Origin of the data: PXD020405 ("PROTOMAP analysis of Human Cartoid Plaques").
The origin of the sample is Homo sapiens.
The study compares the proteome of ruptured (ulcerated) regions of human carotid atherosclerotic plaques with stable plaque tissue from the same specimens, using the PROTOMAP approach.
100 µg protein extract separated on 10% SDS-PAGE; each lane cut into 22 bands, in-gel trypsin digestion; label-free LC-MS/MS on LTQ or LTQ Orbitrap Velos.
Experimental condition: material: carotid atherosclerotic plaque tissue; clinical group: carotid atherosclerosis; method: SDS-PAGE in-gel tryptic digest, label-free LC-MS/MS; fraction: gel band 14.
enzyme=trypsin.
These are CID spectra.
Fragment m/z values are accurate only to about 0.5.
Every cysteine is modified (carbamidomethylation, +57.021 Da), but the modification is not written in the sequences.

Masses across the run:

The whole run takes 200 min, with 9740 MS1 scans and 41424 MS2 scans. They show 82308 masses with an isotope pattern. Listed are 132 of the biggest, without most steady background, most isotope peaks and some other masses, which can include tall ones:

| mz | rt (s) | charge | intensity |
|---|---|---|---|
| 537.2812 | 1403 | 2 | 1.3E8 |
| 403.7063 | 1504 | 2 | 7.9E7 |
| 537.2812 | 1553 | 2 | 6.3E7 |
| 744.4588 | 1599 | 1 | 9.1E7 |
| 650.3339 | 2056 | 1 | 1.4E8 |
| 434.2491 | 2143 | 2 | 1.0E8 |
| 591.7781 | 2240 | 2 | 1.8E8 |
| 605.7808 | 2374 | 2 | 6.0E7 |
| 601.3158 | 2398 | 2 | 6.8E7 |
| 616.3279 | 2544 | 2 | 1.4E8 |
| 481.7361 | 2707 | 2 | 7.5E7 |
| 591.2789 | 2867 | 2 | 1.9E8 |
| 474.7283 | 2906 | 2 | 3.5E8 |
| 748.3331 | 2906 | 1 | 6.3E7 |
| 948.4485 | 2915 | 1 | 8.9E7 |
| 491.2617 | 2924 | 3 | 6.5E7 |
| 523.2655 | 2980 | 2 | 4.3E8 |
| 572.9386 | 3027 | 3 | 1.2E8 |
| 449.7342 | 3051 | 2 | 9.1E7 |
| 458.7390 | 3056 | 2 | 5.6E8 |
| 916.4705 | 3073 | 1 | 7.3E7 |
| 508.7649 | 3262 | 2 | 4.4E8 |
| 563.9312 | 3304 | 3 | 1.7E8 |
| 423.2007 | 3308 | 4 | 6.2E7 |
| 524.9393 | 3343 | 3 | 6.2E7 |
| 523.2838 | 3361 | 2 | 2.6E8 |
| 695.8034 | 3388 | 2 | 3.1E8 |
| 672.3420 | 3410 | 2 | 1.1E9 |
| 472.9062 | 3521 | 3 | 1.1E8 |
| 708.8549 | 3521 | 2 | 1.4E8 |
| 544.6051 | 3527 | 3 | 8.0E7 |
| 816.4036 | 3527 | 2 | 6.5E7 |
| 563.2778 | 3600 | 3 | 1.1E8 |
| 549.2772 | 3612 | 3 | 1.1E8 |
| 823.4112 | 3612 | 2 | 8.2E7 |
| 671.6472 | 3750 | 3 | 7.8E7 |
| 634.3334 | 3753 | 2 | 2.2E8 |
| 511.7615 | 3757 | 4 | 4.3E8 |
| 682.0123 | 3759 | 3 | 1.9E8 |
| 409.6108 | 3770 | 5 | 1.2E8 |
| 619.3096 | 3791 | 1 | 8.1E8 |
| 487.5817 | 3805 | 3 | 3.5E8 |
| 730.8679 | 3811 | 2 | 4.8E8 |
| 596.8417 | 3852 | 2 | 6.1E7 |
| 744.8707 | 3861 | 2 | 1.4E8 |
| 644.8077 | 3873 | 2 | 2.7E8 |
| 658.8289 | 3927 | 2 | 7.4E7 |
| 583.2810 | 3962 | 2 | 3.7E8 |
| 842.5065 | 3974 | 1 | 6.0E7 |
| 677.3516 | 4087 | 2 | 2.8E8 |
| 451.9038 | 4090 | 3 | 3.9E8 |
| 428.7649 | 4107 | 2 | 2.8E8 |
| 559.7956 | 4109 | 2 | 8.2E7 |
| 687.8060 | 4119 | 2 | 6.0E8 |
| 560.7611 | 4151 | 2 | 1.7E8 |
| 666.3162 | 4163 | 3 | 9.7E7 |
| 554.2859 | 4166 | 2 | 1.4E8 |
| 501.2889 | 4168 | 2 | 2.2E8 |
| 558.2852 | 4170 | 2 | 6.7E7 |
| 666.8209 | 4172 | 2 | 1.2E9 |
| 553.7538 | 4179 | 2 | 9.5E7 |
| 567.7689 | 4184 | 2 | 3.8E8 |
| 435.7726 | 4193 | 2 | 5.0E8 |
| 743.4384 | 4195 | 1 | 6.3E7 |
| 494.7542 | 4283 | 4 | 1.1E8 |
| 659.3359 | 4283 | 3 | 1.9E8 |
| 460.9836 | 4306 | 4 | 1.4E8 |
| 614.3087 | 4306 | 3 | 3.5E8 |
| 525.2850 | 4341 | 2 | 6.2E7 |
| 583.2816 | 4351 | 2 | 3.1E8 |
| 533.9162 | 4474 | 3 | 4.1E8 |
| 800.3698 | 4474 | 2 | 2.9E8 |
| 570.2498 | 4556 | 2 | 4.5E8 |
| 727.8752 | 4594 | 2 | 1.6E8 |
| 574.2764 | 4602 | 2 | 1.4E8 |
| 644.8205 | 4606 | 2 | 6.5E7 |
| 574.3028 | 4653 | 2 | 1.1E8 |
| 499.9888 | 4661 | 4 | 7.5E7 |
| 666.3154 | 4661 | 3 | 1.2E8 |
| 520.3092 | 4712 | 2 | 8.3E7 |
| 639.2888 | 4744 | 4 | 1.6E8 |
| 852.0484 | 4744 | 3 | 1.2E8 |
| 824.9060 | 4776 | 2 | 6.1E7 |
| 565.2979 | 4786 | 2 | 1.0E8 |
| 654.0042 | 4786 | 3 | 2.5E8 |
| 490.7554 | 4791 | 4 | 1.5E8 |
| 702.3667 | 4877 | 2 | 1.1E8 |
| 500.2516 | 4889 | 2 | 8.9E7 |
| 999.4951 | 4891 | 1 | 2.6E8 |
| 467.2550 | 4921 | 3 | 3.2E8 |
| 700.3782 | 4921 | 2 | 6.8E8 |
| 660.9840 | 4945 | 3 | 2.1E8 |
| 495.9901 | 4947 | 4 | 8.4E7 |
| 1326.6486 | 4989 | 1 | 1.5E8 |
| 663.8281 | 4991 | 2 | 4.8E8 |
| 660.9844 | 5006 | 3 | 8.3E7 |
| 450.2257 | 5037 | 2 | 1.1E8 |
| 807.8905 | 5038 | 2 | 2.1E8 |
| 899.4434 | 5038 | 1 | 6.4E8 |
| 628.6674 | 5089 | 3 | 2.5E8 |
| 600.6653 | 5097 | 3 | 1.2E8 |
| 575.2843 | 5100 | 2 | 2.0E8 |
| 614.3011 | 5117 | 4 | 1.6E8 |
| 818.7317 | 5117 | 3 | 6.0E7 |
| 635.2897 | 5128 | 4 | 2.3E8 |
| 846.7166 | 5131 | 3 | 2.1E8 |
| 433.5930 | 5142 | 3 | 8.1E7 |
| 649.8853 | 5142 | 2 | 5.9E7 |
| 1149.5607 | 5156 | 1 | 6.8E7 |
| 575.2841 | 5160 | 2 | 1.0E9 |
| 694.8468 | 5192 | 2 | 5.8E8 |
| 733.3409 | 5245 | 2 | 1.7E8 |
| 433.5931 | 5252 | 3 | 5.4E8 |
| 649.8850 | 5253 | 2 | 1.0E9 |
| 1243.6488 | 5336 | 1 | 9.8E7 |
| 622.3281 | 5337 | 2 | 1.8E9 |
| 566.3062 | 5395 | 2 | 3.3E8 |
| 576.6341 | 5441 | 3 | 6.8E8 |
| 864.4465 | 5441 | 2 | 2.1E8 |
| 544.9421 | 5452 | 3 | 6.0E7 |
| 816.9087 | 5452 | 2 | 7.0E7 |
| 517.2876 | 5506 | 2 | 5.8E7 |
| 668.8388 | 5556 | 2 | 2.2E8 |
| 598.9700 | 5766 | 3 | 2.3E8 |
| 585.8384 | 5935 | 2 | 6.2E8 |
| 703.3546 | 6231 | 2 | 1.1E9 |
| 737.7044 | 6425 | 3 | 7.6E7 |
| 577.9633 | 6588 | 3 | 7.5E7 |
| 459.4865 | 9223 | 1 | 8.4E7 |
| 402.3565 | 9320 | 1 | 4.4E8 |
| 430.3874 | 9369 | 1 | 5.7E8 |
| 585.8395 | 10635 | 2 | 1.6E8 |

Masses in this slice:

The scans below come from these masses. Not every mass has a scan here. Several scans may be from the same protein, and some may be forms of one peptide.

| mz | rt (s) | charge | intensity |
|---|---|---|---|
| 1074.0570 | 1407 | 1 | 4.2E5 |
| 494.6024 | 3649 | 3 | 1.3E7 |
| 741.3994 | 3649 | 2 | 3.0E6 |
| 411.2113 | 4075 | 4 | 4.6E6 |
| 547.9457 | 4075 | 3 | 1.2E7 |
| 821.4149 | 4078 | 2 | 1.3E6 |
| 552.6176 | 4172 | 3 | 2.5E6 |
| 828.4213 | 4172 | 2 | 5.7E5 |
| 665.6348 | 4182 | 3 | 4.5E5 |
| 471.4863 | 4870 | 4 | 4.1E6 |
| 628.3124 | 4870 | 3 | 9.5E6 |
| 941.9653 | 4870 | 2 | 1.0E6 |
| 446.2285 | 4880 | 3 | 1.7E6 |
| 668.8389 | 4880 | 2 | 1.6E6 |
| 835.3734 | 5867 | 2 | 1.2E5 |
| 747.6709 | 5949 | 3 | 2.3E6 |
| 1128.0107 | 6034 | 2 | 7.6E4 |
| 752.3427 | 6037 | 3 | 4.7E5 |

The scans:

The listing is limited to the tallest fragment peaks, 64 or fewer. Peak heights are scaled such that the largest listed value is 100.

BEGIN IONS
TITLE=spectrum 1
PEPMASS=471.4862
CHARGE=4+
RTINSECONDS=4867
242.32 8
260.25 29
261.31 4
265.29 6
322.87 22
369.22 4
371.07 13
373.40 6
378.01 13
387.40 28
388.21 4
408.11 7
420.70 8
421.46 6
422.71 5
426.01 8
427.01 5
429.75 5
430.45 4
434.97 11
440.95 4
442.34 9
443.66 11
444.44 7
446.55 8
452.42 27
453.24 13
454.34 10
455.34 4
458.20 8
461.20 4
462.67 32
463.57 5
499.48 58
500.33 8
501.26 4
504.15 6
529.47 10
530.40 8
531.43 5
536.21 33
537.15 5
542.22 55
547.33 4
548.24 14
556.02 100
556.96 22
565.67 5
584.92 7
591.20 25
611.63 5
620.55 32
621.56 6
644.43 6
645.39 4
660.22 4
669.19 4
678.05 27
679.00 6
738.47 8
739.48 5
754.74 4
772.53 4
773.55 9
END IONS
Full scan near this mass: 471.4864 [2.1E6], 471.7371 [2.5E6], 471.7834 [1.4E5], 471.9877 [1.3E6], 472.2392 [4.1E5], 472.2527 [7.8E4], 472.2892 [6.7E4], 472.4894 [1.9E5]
Marked peaks: 260.25 y2 +LK, 378.01 y6^2, 499.48 y8^2 +DK, 556.02 y9^2 +L, 371.07 y9^3, 620.55 y10^2 +E, 678.05 y11^2 +D, 452.42 y11^3, 548.24 y14^3 +GTE, 529.47 b5, 644.43 b6 +D, 322.87 b6^2, 773.55 b7 +E, 387.40 b7^2, 542.22 b14^3, 434.97 b8-H2O^2
Likeliest peptide: LKGTEDELDKYSEDLK
Confidence: 0.99
Alternative assignments: -
From: Isoform 2 of Tropomyosin alpha-4 chain (TPM4, P67936-2)

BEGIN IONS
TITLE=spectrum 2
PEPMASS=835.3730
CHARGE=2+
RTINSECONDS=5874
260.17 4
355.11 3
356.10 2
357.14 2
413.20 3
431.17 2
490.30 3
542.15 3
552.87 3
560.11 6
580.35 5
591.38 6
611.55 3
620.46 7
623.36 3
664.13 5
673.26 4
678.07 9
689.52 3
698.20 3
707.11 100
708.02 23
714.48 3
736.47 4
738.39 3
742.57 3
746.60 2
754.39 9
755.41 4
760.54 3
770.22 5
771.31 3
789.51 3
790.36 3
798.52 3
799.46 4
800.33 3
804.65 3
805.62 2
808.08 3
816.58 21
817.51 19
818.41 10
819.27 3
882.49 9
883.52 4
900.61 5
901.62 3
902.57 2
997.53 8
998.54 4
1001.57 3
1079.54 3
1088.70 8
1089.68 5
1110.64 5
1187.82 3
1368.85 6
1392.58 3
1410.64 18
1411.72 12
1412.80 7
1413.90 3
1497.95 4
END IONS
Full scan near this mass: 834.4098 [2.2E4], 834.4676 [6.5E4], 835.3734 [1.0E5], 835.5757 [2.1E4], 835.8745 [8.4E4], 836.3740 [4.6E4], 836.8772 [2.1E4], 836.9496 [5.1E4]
Relative to scan 1, the neutral mass is about 213.18 Da lighter. The peaks in common include scan 1's y2, y10^2 and y11^2. Moved by the same mass: scan 1's b6 to 431.17 (b4 here), b7 to 560.11 (b5 here).
Marked peaks: 260.17 y2 +LK, 591.38 y5 +SED, 754.39 y6 +Y, 882.49 y7 +K, 997.53 y8 +D, 1110.64 y9 +L, 620.46 y10^2 +E, 678.07 y11^2 +D, 742.57 y12^2 +E, 431.17 b4, 560.11 b5 +E, 673.26 b6 +L, 1079.54 b9 +DKY, 1410.64 b12 +SED, 736.47 y6-H2O, 413.20 b4-H2O, 542.15 b5-H2O, 770.22 b7-H2O, 1392.58 b12-H2O, 755.41 y6 iso1, 771.31 b7-H2O iso1, 883.52 y7 iso1, 998.54 y8 iso1, 1411.72 b12 iso1
Likeliest peptide: [Formyl]-GTEDELDKYSEDLK
Confidence: 0.85
Alternative assignments: -
From: Isoform 2 of Tropomyosin alpha-4 chain (TPM4, P67936-2)

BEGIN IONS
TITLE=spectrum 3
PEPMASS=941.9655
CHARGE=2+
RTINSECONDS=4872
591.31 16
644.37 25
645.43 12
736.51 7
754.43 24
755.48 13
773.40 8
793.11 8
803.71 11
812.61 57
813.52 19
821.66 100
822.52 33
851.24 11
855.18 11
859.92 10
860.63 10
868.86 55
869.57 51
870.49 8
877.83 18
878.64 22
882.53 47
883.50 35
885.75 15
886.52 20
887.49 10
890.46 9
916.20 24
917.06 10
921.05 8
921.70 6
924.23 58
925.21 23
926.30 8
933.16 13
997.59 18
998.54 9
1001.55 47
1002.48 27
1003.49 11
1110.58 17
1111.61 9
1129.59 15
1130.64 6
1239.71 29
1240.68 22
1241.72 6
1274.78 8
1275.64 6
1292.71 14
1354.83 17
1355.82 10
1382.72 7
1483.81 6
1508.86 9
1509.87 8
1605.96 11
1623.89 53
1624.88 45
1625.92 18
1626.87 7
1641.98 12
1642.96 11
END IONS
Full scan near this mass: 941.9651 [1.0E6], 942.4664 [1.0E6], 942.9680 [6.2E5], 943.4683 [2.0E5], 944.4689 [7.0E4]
Against scan 2, the neutral mass is about 213.18 Da heavier. The peaks in common include that scan's y5, y6, y7, y8 and y9. Shifted by that mass: scan 2's b4 to 644.37 (b6 here), b5 to 773.40 (b7 here), b6 to 886.52 (b8 here), b9 to 1292.71 (b11 here), b12 to 1623.89 (b14 here).
Marked peaks: 591.31 y5, 754.43 y6 +Y, 882.53 y7 +K, 997.59 y8 +D, 1110.58 y9 +L, 1239.71 y10 +E, 1354.83 y11 +D, 1483.81 y12 +E, 793.11 y13^2 +T, 821.66 y14^2 +G, 885.75 y15^2 +K, 644.37 b6, 773.40 b7 +E, 886.52 b8 +L, 1001.55 b9 +D, 1129.59 b10 +K, 1292.71 b11 +Y, 1508.86 b13 +SE, 1623.89 b14 +D, 736.51 y6-H2O, 1274.78 b11-H2O, 812.61 b14^2 or y14-H2O^2, 933.16 precursor-H2O^2, 645.43 b6 iso1, 887.49 b8 iso1, 998.54 y8 iso1, 1002.48 b9 iso1, 1130.64 b10 iso1, 1240.68 y10 iso1, 1355.82 y11 iso1, 1509.87 b13 iso1, 1624.88 b14 iso1
Likeliest peptide: LKGTEDELDKYSEDLK
Confidence: 0.99
Alternative assignments: -
From: Isoform 2 of Tropomyosin alpha-4 chain (TPM4, P67936-2)

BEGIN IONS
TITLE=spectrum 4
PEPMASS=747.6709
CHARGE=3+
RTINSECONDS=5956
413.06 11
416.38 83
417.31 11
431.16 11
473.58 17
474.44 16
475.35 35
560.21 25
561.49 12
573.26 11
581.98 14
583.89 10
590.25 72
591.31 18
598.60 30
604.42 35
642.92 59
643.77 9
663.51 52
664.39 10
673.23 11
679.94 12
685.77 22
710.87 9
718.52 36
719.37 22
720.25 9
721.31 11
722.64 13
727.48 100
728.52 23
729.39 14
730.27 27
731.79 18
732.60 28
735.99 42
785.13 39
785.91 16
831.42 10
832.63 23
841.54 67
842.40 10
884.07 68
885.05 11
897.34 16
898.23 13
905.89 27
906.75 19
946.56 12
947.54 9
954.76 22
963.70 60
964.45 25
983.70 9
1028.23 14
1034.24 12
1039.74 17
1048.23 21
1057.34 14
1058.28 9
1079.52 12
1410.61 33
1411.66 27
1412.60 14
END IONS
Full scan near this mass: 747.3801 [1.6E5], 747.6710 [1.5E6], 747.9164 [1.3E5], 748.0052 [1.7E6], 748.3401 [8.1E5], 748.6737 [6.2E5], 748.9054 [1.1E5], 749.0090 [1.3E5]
Against scan 2, this peptide measures about 571.26 Da heavier. Shared peaks include scan 2's b4, b5, b6, b9 and b12. Moved by the same mass, divided by the ion's charge: scan 2's y2 to 831.42 (y7 here), y10^2 to 905.89 (y15^2 here), y11^2 to 963.70 (y16^2 here), y12^2 to 1028.23 (y17^2 here).
Marked peaks: 475.35 y4, 590.25 y5 +D, 718.52 y6 +K, 831.42 y7 +L, 416.38 y7^2, 946.56 y8 +D, 581.98 y10^2 +SE, 663.51 y11^2 +Y, 727.48 y12^2 +K, 785.13 y13^2 +D, 841.54 y14^2 +L, 905.89 y15^2 +E, 604.42 y15^3, 963.70 y16^2 +D, 642.92 y16^3, 1028.23 y17^2 +E, 431.16 b4, 560.21 b5 +E, 673.23 b6 +L, 1079.52 b9 +DKY, 583.89 b10^2 +S, 1410.61 b12 +ED, 884.07 b15^2 +LKD, 983.70 b17^2 +AQ, 1048.23 b18^2 +E, 832.63 y14-H2O^2, 591.31 y5 iso1, 947.54 y8 iso1, 1411.66 b12 iso1
Likeliest peptide: [Formyl]-GTEDELDKYSEDLKDAQEK
Confidence: 0.75
Alternative assignments: GT[Formyl]EDELDKYSEDLKDAQEK 0.10
The fragments leave the site open.
From: Isoform 2 of Tropomyosin alpha-4 chain (TPM4, P67936-2)

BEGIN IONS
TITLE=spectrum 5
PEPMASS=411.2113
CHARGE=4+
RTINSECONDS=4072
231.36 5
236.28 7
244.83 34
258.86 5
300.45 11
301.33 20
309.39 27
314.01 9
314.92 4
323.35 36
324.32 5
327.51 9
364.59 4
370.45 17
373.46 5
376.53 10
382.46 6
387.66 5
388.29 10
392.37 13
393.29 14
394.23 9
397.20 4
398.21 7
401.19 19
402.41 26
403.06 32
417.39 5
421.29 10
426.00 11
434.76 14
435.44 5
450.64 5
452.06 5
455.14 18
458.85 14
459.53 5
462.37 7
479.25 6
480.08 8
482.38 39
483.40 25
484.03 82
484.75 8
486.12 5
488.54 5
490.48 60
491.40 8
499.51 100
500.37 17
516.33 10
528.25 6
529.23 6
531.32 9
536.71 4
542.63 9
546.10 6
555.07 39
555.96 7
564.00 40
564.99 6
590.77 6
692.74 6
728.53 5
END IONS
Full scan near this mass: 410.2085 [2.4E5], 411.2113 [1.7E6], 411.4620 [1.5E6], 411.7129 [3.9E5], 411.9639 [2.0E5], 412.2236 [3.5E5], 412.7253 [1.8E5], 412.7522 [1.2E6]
Marked peaks: 388.29 y3 +LQK, 370.45 y6^2 +LTH, 434.76 y7^2 +E, 564.00 y9^2 +EE, 376.53 y9^3, 516.33 b4, 323.35 b5^2 +E, 499.51 y8^2 or b12^3
Likeliest peptide: CKQVEEELTHLQK
Confidence: 0.98
Alternative assignments: -
From: Isoform 2 of Tropomyosin alpha-4 chain (TPM4, P67936-2)

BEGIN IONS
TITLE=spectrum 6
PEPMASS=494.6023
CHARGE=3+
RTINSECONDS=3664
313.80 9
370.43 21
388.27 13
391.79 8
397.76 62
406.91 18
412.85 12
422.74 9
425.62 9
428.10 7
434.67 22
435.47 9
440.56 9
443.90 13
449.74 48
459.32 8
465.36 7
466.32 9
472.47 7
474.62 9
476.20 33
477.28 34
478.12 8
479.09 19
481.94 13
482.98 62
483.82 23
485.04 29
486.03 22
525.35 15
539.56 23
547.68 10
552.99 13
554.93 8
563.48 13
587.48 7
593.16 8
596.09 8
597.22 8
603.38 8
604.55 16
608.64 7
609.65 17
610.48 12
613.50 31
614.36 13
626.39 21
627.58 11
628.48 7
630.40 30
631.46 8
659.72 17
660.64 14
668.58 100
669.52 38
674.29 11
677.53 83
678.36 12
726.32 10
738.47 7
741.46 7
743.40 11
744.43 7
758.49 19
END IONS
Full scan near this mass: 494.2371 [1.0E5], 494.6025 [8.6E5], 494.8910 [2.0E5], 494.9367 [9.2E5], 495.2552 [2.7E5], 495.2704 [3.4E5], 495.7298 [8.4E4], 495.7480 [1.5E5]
Marked peaks: 388.27 y3 +LQK, 525.35 y4 +H, 626.39 y5 +T, 613.50 y10^2, 677.53 y11^2 +Q, 743.40 b6, 668.58 b11^2, 554.93 y9-H2O^2, 604.55 b10^2 or y10-H2O^2, 627.58 y5 iso1, 744.43 b6 iso1
Likeliest peptide: KQVEEELTHLQK
Confidence: 0.99
Alternative assignments: -
From: Isoform 2 of Tropomyosin alpha-4 chain (TPM4, P67936-2)

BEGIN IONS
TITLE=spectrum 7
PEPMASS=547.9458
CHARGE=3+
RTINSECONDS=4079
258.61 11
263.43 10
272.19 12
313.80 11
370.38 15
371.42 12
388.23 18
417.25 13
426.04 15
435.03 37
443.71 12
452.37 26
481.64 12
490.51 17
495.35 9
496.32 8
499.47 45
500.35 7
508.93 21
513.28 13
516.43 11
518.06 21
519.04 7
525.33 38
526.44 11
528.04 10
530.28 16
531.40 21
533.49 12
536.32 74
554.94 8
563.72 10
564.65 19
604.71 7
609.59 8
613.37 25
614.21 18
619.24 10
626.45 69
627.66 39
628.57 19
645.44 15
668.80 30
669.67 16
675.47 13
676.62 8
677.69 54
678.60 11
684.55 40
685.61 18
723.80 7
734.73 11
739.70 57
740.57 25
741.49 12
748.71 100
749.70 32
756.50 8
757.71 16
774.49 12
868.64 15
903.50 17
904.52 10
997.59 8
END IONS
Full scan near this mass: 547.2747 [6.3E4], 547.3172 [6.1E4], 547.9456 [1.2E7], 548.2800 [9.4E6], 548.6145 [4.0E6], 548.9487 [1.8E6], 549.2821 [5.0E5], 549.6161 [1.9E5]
Same neutral mass as scan 5, at another charge and at about the same time. Shared peaks include scan 5's b4, y3, y7^2 and y9^2.
Marked peaks: 388.23 y3 +LQK, 525.33 y4 +H, 263.43 y4^2, 626.45 y5 +T, 313.80 y5^2, 868.64 y7 +EL, 435.03 y7^2, 997.59 y8 +E, 499.47 y8^2, 563.72 y9^2 +E, 613.37 y10^2 +V, 677.69 y11^2 +Q, 417.25 b3 +CKQ, 516.43 b4 +V, 645.44 b5 +E, 774.49 b6 +E, 903.50 b7 +E, 508.93 b8^2 +L, 684.55 b11^2 +THL, 748.71 b12^2 +Q, 609.59 y5-NH3, 554.94 y9-H2O^2, 272.19 b2-NH3, 756.50 b6-H2O, 370.38 y6^2 or y3-H2O, 452.37 b7^2 or y11^3, 739.70 y6 or b12-H2O^2, 526.44 y4 iso1, 904.52 b7 iso1
Likeliest peptide: CKQVEEELTHLQK
Confidence: 0.99
Alternative assignments: -
From: Isoform 2 of Tropomyosin alpha-4 chain (TPM4, P67936-2)

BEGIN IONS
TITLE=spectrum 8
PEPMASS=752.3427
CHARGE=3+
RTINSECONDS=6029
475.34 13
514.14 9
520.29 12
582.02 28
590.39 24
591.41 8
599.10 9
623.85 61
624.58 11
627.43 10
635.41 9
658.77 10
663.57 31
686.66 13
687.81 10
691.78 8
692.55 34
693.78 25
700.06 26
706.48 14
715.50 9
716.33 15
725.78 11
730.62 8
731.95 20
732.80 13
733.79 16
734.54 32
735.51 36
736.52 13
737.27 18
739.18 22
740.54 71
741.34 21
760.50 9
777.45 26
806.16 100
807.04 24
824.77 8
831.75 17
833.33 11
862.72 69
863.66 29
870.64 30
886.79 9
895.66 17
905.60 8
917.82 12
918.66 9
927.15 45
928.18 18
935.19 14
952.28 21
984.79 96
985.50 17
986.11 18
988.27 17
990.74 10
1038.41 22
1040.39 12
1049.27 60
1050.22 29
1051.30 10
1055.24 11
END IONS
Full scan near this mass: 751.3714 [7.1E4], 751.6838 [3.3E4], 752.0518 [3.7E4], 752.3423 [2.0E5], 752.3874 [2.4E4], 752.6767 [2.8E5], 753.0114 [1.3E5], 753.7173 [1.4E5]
Marked peaks: 475.34 y4, 590.39 y5 +D, 760.50 y6 +K[Acetyl], 806.16 y13^2, 862.72 y14^2 +L, 927.15 y15^2 +E, 984.79 y16^2 +D, 1049.27 y17^2 +E, 691.78 b12^2, 833.33 b14^2 +LK[Acetyl], 990.74 b17^2 +DAQ, 1055.24 b18^2 +E, 514.14 b5-H2O, 591.41 y5 iso1
Likeliest peptide: GTEDELDKYSEDLK[Acetyl]DAQEK
Confidence: 0.45
Alternative assignments: GTEDELDK[Acetyl]YSEDLKDAQEK 0.40
The fragments leave the site open.
From: Isoform 2 of Tropomyosin alpha-4 chain (TPM4, P67936-2)

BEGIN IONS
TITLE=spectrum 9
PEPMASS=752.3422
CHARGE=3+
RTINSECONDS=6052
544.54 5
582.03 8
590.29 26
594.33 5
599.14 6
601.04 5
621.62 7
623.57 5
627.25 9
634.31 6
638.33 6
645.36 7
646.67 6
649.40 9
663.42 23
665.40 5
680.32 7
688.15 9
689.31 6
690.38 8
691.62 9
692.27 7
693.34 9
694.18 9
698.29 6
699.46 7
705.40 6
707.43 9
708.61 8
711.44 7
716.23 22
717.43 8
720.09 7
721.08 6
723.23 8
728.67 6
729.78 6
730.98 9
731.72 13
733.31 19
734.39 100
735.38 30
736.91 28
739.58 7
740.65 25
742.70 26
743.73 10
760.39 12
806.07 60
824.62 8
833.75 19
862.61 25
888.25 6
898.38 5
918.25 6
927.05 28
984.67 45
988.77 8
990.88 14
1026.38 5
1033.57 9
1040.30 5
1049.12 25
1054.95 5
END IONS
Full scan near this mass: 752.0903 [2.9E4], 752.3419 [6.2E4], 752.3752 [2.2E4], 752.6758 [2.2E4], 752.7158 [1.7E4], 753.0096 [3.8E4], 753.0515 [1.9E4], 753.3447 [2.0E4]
Marked peaks: 590.29 y5, 806.07 y13^2, 862.61 y14^2 +L, 984.67 y16^2 +DE, 1049.12 y17^2 +E, 645.36 b6, 888.25 b8 +DK, 634.31 b11^2 +YSE, 833.75 b14^2 +DLK[Acetyl], 990.88 b17^2 +DAQ, 627.25 b6-H2O, 760.39 y6 or b7
Likeliest peptide: GTEDELDKYSEDLK[Acetyl]DAQEK
Confidence: 0.85
Alternative assignments: -
From: Isoform 2 of Tropomyosin alpha-4 chain (TPM4, P67936-2)

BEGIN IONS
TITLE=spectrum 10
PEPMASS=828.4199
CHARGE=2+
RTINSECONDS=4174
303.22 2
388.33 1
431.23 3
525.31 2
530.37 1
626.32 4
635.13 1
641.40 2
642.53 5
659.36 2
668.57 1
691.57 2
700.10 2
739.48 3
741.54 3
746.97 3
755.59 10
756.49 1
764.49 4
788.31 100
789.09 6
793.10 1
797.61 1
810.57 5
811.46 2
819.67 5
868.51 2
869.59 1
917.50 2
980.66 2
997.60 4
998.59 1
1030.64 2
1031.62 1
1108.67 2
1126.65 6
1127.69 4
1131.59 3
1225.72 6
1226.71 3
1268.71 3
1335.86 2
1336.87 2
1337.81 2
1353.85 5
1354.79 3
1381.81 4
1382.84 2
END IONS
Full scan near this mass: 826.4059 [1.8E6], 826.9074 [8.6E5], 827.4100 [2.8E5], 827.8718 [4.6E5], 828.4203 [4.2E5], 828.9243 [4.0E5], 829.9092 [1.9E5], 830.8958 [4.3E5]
Against scan 7, this peptide measures about 14.01 Da heavier. Shared peaks include that scan's y3, y5, y7 and y8. Moved by the same mass: that scan's b3 to 431.23, b4 to 530.37, b5 to 659.36, b6 to 788.31, b7 to 917.50.
Marked peaks: 388.33 y3 +LQK, 626.32 y5 +TH, 739.48 y6 +L, 868.51 y7 +E, 997.60 y8 +E, 1126.65 y9 +E, 1225.72 y10 +V, 1353.85 y11 +Q, 303.22 b2 +CK[Methyl], 431.23 b3 +Q, 530.37 b4 +V, 659.36 b5 +E, 788.31 b6 +E, 917.50 b7 +E, 1030.64 b8 +L, 1131.59 b9 +T, 1268.71 b10 +H, 1381.81 b11 +L, 755.59 b12^2 +Q, 1108.67 y9-H2O, 1336.87 y11-NH3, 641.40 b5-H2O, 819.67 precursor-H2O^2, 869.59 y7 iso1, 998.59 y8 iso1, 1031.62 b8 iso1, 1127.69 y9 iso1, 1226.71 y10 iso1, 1337.81 y11-NH3 iso1, 1354.79 y11 iso1, 1382.84 b11 iso1
Likeliest peptide: CK[Methyl]QVEEELTHLQK
Confidence: 0.90
Alternative assignments: -
From: Isoform 2 of Tropomyosin alpha-4 chain (TPM4, P67936-2)

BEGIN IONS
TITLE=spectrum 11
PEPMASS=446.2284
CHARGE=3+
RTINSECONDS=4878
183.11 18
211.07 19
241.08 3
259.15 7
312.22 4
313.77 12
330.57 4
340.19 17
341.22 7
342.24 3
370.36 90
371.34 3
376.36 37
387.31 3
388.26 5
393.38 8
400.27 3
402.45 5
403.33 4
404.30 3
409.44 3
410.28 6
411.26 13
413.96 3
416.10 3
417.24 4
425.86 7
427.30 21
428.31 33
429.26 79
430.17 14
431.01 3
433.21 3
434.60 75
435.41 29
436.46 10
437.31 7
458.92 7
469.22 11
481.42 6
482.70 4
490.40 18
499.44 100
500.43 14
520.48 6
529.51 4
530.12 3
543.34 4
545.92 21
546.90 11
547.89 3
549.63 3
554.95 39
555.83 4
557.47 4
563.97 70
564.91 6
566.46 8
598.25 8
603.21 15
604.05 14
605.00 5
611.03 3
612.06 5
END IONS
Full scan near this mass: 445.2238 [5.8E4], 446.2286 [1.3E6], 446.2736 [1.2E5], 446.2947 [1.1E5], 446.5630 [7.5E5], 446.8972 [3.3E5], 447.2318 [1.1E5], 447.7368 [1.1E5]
Relative to scan 7, the neutral mass is about 305.15 Da lighter. The peaks in common include scan 7's y3, y5^2, y7^2, y8^2 and y9^2. Moved by the same mass: scan 7's b4 to 211.07 (b2 here), b5 to 340.19 (b3 here), b6 to 469.22 (b4 here), b7 to 598.25 (b5 here).
Marked peaks: 388.26 y3 +LQK, 313.77 y5^2 +TH, 370.36 y6^2 +L, 434.60 y7^2 +E, 499.44 y8^2 +E, 563.97 y9^2 +E, 376.36 y9^3, 211.07 b2 +[Gln->pyro-Glu]-QV, 340.19 b3 +E, 469.22 b4 +E, 598.25 b5 +E, 490.40 y8-H2O^2, 183.11 a2
Likeliest peptide: [Gln->pyro-Glu]-QVEEELTHLQK
Confidence: 0.95
Alternative assignments: -
From: Isoform 2 of Tropomyosin alpha-4 chain (TPM4, P67936-2)

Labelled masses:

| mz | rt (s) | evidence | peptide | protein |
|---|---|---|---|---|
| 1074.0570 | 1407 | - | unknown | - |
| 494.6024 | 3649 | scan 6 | KQVEEELTHLQK | TPM4 |
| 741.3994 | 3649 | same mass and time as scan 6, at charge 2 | KQVEEELTHLQK | TPM4 |
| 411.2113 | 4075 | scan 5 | CKQVEEELTHLQK | TPM4 |
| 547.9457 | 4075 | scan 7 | CKQVEEELTHLQK | TPM4 |
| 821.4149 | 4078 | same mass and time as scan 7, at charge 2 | CKQVEEELTHLQK | TPM4 |
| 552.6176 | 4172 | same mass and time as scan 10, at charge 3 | CK[Methyl]QVEEELTHLQK | TPM4 |
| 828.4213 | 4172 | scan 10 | CK[Methyl]QVEEELTHLQK | TPM4 |
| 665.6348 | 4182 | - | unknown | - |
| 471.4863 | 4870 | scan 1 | LKGTEDELDKYSEDLK | TPM4 |
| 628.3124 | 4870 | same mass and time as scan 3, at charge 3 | LKGTEDELDKYSEDLK | TPM4 |
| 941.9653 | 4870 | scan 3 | LKGTEDELDKYSEDLK | TPM4 |
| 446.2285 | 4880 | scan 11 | [Gln->pyro-Glu]-QVEEELTHLQK | TPM4 |
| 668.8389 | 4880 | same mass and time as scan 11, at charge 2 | [Gln->pyro-Glu]-QVEEELTHLQK | TPM4 |
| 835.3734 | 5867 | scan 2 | [Formyl]-GTEDELDKYSEDLK | TPM4 |
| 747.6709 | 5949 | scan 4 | [Formyl]-GTEDELDKYSEDLKDAQEK (site uncertain) | TPM4 |
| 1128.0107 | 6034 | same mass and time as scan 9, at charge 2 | GTEDELDKYSEDLK[Acetyl]DAQEK | TPM4 |
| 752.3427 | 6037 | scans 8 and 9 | GTEDELDKYSEDLK[Acetyl]DAQEK | TPM4 |

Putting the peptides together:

- Scans 1, 2, 3, 4, 5, 6, 7, 8, 9, 10 and 11: 6 peptides of Isoform 2 of Tropomyosin alpha-4 chain (TPM4, P67936-2). These scans cover residues 36-48 and 50-70 of its 284 residues.